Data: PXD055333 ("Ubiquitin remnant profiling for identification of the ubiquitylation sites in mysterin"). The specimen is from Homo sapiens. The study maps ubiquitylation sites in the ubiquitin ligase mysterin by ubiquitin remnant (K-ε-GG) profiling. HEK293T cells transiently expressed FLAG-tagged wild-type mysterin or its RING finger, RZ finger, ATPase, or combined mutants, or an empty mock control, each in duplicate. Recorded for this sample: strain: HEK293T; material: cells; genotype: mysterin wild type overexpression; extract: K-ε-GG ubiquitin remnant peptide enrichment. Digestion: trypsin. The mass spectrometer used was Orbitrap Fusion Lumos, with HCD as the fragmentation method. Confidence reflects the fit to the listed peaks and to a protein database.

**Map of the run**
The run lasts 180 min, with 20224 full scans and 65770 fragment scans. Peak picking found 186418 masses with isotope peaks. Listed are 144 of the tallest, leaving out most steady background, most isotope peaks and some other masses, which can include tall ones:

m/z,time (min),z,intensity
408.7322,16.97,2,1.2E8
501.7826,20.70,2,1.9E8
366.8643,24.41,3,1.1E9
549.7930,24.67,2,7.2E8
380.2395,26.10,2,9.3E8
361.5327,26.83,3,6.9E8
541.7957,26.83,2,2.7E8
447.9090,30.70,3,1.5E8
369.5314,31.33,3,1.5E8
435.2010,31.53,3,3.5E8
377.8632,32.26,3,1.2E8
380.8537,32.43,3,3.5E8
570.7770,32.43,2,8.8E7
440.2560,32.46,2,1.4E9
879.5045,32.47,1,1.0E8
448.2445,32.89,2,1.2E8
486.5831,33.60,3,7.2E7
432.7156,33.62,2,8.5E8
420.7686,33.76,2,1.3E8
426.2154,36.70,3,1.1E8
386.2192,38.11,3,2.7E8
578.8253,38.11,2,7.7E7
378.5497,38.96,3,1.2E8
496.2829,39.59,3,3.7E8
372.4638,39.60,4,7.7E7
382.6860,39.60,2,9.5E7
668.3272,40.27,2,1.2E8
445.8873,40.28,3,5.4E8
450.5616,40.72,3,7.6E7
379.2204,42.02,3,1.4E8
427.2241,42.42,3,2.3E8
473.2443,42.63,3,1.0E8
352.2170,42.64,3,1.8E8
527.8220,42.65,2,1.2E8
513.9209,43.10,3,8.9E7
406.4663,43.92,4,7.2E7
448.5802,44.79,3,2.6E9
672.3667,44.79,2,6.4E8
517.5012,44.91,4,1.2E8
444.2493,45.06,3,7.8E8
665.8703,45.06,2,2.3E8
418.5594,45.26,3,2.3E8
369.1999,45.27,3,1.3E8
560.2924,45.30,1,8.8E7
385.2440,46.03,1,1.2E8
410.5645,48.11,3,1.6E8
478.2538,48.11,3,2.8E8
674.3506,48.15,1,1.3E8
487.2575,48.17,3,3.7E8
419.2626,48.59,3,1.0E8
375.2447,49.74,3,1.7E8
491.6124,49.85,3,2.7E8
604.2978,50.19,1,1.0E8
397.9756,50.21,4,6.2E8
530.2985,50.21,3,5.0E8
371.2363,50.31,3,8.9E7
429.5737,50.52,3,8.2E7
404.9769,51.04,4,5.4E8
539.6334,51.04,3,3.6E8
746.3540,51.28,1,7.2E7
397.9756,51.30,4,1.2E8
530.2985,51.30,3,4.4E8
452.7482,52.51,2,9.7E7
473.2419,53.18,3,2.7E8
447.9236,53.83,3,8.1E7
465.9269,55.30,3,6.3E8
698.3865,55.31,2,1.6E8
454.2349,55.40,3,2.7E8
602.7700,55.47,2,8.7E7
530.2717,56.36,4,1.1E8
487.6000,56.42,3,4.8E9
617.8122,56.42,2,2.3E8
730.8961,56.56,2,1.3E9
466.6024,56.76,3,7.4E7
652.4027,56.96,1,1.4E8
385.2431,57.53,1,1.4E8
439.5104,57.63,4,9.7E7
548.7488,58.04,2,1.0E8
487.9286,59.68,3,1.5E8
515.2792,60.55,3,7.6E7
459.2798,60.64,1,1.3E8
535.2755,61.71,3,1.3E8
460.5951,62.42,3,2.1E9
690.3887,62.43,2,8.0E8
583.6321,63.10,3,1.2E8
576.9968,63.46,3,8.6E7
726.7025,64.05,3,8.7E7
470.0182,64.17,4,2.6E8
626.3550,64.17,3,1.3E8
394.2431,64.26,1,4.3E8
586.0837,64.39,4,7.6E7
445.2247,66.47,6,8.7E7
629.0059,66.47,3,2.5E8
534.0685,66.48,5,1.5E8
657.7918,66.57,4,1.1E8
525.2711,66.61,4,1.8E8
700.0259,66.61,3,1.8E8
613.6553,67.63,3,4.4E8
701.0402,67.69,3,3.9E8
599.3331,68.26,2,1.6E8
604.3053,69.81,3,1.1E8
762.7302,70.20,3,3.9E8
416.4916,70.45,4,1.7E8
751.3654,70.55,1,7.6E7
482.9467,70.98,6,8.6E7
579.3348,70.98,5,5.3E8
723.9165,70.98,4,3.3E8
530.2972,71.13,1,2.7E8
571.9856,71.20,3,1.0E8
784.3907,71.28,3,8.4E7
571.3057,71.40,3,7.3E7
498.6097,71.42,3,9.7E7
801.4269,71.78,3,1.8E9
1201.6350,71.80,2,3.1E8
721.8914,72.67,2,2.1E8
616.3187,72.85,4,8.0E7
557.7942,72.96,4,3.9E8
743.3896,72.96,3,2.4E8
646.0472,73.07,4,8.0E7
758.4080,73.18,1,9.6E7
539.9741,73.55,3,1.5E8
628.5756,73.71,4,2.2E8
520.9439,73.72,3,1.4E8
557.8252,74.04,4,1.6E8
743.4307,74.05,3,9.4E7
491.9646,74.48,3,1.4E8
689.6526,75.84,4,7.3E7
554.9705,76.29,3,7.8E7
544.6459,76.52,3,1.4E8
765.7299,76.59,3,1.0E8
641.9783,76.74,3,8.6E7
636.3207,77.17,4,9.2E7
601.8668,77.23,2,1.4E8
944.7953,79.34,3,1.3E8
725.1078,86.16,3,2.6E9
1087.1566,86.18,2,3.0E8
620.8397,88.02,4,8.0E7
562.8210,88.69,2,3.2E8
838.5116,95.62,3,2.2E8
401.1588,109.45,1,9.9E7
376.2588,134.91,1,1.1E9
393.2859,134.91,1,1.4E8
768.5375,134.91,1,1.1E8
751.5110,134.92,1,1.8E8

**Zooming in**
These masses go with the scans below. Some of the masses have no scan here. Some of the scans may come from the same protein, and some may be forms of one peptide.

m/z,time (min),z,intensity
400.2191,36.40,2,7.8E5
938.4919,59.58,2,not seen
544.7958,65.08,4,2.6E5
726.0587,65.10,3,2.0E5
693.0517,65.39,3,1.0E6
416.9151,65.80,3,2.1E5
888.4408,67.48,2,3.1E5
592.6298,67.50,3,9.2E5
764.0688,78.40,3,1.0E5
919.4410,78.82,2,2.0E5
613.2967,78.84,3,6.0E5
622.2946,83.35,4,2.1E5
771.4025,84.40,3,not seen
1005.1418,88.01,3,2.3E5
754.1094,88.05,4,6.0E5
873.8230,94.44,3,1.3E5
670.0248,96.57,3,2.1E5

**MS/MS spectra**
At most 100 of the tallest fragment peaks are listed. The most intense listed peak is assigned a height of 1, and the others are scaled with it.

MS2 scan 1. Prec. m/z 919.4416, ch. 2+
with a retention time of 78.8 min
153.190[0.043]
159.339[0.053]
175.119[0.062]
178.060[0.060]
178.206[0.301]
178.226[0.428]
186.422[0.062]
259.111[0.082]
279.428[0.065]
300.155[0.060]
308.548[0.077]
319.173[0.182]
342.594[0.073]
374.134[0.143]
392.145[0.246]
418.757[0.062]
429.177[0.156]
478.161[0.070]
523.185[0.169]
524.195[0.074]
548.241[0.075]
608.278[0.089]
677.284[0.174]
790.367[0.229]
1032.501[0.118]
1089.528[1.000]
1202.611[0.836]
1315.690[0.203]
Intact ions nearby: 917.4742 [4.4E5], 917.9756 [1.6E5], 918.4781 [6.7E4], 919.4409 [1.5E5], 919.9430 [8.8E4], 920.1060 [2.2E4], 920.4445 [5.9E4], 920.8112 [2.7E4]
Likeliest peptide: EFDMILGK(+114.04)LENDGSR, almost certain, 99%
Source protein: Nuclear pore complex protein Nup93 (NUP93, Q8N1F7)
Annotated peaks: y1 +R 175.119, y3 +GS 319.173, y5 +ND 548.241, y6 +E 677.284, y7 +L 790.367, y8 +K(+114.04) 1032.501, y9 +G 1089.528, y10 +L 1202.611, y11 +I 1315.690, b3 +EFD 392.145, b4 +M 523.185, b2-H2O 259.111, b3-H2O 374.134

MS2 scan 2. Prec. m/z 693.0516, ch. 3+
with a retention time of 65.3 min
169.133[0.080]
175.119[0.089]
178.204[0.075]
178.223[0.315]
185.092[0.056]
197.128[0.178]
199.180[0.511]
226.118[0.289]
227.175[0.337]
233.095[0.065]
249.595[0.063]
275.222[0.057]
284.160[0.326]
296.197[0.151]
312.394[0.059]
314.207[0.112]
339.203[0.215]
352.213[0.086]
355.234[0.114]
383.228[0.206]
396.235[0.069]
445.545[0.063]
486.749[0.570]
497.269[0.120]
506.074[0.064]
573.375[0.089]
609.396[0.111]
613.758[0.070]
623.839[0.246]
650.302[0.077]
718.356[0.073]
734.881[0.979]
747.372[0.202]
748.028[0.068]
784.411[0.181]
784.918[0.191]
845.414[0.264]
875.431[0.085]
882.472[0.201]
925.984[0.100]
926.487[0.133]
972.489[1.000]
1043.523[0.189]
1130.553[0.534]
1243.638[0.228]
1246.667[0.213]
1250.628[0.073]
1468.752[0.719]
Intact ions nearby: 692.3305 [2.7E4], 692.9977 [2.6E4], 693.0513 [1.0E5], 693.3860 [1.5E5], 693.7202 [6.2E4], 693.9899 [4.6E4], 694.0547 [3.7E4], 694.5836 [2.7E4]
Likeliest peptide: LLSPVVPQISAPQSNK(+114.04)ER, almost certain, 99%
Source protein: Nuclear pore complex protein Nup93 (NUP93, Q8N1F7)
Annotated peaks: y1 +R 175.119, y5 747.372, y6 +Q 875.431, y7 +P 972.489, y7++ 486.749, y8 +A 1043.523, y9 +S 1130.553, y10 +I 1243.638, y12 +PQ 1468.752, y12++ 734.881, y13++ +V 784.411, y15++ +PV 882.472, y16++ +S 925.984, b2 +LL 227.175, b3 +S 314.207, b6 +PVV 609.396, b3-H2O 296.197, a2 199.180, PV-CO internal 169.133, SP internal 185.092, PV internal 197.128, PQ internal 226.118, SPV internal 284.160, PQI internal 339.203, SPVV internal 383.228, PQISA internal 497.269, y13++ isotope 784.918, y16++ isotope 926.487

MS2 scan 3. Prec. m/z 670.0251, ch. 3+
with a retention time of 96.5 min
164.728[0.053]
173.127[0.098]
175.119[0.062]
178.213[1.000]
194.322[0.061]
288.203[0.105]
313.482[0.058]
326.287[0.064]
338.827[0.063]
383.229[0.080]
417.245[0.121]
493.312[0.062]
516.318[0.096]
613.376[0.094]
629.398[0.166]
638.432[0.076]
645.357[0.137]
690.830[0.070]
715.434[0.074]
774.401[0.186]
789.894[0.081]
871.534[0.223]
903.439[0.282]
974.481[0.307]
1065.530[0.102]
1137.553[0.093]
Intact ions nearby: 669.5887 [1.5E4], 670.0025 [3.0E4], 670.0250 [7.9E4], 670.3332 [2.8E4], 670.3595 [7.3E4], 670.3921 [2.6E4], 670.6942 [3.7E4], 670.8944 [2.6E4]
Likeliest peptide: SLK(+114.04)TILTYAEEDLELR, almost certain, 99%
Source protein: Dedicator of cytokinesis protein 7 (DOCK7, Q96N67)
Annotated peaks: y1 +R 175.119, y2 +L 288.203, y3 +E 417.245, y5 +DL 645.357, y6 +E 774.401, y7 +E 903.439, y8 +A 974.481, y9 +Y 1137.553, b7 871.534, a2 173.127

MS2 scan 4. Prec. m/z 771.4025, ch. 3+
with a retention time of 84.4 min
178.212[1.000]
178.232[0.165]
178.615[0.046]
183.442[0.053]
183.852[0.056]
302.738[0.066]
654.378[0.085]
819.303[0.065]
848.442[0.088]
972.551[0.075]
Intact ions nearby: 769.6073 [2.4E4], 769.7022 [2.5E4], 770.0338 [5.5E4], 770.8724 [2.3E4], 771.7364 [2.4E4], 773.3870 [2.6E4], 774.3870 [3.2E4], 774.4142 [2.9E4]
Likeliest peptide: unidentified

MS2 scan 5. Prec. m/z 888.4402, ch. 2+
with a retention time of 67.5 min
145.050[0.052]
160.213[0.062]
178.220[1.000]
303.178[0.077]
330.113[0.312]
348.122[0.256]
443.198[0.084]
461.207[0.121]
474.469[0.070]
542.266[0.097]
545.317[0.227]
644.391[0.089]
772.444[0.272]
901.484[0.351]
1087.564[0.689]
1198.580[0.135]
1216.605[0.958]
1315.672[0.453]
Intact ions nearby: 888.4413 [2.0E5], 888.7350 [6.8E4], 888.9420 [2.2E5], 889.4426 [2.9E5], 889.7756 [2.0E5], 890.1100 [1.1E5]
Likeliest peptide: ESMLVEWEQVK(+114.04)QR, almost certain, 99%
Source protein: Nuclear pore complex protein Nup93 (NUP93, Q8N1F7)
Annotated peaks: y2 +QR 303.178, y3 +K(+114.04) 545.317, y4 +V 644.391, y5 +Q 772.444, y6 +E 901.484, y7 +W 1087.564, y8 +E 1216.605, y9 +V 1315.672, b3 +ESM 348.122, b4 +L 461.207, b3-H2O 330.113, b4-H2O 443.198, b5-H2O 542.266

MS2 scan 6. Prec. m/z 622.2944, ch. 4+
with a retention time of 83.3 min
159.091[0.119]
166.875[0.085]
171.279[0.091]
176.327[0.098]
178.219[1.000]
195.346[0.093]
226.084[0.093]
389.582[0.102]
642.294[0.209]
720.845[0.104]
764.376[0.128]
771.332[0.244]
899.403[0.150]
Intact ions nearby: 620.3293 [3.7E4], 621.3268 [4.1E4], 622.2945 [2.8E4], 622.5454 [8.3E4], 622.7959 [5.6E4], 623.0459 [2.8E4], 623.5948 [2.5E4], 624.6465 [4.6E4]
Likeliest peptide: AQHQLGEFK(+114.04)TWFQEYMNSK, highly likely, 90%
Source protein: Nuclear pore complex protein Nup93 (NUP93, Q8N1F7)
Annotated peaks: y5 642.294, y6 +E 771.332, y7 +Q 899.403, b7 764.376, b11++ 720.845, immonium W 159.091

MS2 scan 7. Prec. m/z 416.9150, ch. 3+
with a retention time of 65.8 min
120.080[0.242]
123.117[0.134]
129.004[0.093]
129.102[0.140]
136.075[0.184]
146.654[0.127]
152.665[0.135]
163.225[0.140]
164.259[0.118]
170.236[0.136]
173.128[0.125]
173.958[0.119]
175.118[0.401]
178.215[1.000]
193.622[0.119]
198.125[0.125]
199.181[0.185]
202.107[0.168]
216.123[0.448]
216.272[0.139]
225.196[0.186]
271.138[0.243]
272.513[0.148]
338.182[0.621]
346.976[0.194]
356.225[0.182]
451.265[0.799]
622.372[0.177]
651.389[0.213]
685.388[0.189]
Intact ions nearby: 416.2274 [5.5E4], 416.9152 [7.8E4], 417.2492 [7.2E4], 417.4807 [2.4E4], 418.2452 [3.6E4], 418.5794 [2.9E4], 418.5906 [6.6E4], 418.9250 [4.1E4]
Likeliest peptide: IK(+114.04)IESLLYR, almost certain, 99%
Source protein: Probable helicase with zinc finger domain (HELZ, P42694)
Annotated peaks: y1 +R 175.118, y2 +Y 338.182, y3 +L 451.265, y5 +SL 651.389, b2 +IK(+114.04) 356.225, b5 +IES 685.388, immonium Y 136.075

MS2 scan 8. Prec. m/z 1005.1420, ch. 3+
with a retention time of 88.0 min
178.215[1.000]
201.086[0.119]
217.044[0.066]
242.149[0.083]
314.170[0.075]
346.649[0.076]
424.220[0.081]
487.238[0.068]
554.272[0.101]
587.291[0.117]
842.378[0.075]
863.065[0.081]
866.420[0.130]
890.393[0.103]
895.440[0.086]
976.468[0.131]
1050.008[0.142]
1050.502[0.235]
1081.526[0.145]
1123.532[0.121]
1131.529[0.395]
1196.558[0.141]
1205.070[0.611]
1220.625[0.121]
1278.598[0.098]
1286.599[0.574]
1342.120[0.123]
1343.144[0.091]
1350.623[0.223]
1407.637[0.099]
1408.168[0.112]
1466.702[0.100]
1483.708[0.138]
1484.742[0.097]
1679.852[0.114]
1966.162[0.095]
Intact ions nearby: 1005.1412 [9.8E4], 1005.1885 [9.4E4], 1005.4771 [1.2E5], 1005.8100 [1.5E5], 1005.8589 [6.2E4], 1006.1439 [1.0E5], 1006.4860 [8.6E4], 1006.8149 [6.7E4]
Likeliest peptide: EALQYFYFLRDEK(+114.04)DSQGENMFLR, highly likely, 90%
Source protein: Nuclear pore complex protein Nup93 (NUP93, Q8N1F7)
Annotated peaks: y7 866.420, y9 +SQ 1081.526, y10 +D 1196.558, y15++ 976.468, y16++ +F 1050.008, y17++ +Y 1131.529, y18++ +F 1205.070, y19++ +Y 1286.599, y20++ +Q 1350.623, b2 +EA 201.086, b3 +L 314.170, y20-NH3++ 1342.120, b4-H2O 424.220, b5-H2O 587.291, LQ internal 242.149, y16++ isotope 1050.502

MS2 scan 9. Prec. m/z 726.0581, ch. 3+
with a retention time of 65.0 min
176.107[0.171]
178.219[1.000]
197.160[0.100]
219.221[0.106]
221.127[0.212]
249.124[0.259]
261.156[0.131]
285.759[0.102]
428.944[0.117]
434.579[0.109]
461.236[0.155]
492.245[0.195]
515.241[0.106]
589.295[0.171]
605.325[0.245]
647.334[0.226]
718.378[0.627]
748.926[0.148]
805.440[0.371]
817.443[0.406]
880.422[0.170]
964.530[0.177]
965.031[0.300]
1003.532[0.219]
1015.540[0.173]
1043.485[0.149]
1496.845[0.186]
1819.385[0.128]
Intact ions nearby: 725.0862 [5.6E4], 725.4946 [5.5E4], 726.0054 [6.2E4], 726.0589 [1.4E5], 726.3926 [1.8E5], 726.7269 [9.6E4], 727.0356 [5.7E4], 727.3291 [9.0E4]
Likeliest peptide: FTSDTKPIINK(+114.04)VASVAENK, almost certain, 99%
Source protein: Nuclear pore complex protein Nup93 (NUP93, Q8N1F7)
Annotated peaks: y2 +NK 261.156, y4 +AE 461.236, y6 +SV 647.334, y7 +A 718.378, y8 +V 817.443, y13 1496.845, y13++ 748.926, y17++ 964.530, b2 +FT 249.124, b18++ 1015.540, a2 221.127, y17++ isotope 965.031

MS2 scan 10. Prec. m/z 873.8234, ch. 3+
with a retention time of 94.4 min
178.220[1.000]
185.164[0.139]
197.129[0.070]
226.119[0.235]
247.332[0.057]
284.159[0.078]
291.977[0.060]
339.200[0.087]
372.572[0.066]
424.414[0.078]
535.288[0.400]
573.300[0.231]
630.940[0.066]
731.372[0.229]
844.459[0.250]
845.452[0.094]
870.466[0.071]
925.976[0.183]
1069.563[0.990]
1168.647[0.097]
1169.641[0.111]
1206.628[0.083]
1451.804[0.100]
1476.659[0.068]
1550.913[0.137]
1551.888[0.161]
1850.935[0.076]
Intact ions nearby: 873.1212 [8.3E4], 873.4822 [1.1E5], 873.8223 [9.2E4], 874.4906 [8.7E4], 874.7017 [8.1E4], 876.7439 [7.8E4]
Likeliest peptide: VLELMNK(+114.04)LLSPVVPQISAPQSNK, about even, 60%
Source protein: Nuclear pore complex protein Nup93 (NUP93, Q8N1F7), if the peptide is right
Annotated peaks: y5 573.300, y7 +SA 731.372, y8 +I 844.459, y10 +PQ 1069.563, y10++ 535.288, y11 +V 1168.647, b12 1451.804, b13 +V 1550.913, a2 185.164, PV internal 197.129, PQ internal 226.119, SPV internal 284.159, y11 isotope 1169.641

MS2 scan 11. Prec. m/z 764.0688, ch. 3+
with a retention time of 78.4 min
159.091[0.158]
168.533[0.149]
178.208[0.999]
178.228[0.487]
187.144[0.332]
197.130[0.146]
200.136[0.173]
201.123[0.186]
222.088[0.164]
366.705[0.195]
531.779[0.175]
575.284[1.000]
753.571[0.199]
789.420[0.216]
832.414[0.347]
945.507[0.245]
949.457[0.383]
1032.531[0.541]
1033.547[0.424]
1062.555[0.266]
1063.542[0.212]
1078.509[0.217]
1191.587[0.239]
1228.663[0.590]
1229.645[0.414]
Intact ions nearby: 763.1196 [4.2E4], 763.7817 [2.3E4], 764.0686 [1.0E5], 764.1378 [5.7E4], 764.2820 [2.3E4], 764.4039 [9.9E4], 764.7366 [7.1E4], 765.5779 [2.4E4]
Likeliest peptide: LK(+114.04)TGQFC(+57.02)LPVSLEKPPQAY, highly likely, 90%
Source protein: Dedicator of cytokinesis protein 7 (DOCK7, Q96N67)
Annotated peaks: y5 575.284, y7 +EK 832.414, y8 +L 945.507, y9 +S 1032.531, y11 +PV 1228.663, b6 789.420, b7 +C(+57.02) 949.457, b8 +L 1062.555, b8++ 531.779, PV internal 197.130, SL internal 201.123

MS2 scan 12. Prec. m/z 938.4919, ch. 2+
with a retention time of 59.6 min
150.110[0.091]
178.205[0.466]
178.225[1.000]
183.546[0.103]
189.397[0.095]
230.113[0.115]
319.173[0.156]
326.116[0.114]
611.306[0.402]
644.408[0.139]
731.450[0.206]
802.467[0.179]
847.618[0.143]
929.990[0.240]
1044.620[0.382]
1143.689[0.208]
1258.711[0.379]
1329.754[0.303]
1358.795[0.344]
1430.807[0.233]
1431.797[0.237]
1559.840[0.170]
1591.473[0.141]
Likeliest peptide: TSQETADVK(+114.04)ASVLLGSR, almost certain, 99%
Source protein: Nuclear pore complex protein Nup93 (NUP93, Q8N1F7)
Annotated peaks: y3 +GSR 319.173, y6 +VLL 644.408, y7 +S 731.450, y8 +A 802.467, y9 +K(+114.04) 1044.620, y10 +V 1143.689, y11 +D 1258.711, y12 +A 1329.754, y13 +T 1430.807, y14 +E 1559.840, parent-NH3++ 929.990

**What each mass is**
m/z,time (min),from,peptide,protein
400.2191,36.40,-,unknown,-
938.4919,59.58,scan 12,TSQETADVK(+114.04)ASVLLGSR,NUP93
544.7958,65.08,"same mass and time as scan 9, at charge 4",FTSDTKPIINK(+114.04)VASVAENK,NUP93
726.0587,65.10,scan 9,FTSDTKPIINK(+114.04)VASVAENK,NUP93
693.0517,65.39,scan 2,LLSPVVPQISAPQSNK(+114.04)ER,NUP93
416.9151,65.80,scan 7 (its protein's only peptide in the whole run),IK(+114.04)IESLLYR,HELZ (rests on one peptide)
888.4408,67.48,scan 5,ESMLVEWEQVK(+114.04)QR,NUP93
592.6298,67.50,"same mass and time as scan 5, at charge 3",ESMLVEWEQVK(+114.04)QR,NUP93
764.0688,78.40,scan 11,LK(+114.04)TGQFC(+57.02)LPVSLEKPPQAY,DOCK7
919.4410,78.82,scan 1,EFDMILGK(+114.04)LENDGSR,NUP93
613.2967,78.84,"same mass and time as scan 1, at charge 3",EFDMILGK(+114.04)LENDGSR,NUP93
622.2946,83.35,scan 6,AQHQLGEFK(+114.04)TWFQEYMNSK,NUP93
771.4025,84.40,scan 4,unknown,-
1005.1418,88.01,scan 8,EALQYFYFLRDEK(+114.04)DSQGENMFLR,NUP93
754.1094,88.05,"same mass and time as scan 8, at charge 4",EALQYFYFLRDEK(+114.04)DSQGENMFLR,NUP93
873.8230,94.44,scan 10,VLELMNK(+114.04)LLSPVVPQISAPQSNK (uncertain),"NUP93, if the peptide is right"
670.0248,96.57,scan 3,SLK(+114.04)TILTYAEEDLELR,DOCK7

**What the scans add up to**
- Scans 1, 2, 5, 6, 8, 9 and 12: 7 peptides of Nuclear pore complex protein Nup93 (NUP93, Q8N1F7). These scans cover residues 51-67, 131-143, 341-359, 546-568, 579-593, 601-619 and 645-662 of its 819 residues. Scan 10 may belong here too.
- Scans 3 and 11: 2 peptides of Dedicator of cytokinesis protein 7 (DOCK7, Q96N67). These scans cover residues 680-698 and 1619-1634 of its 2140 residues.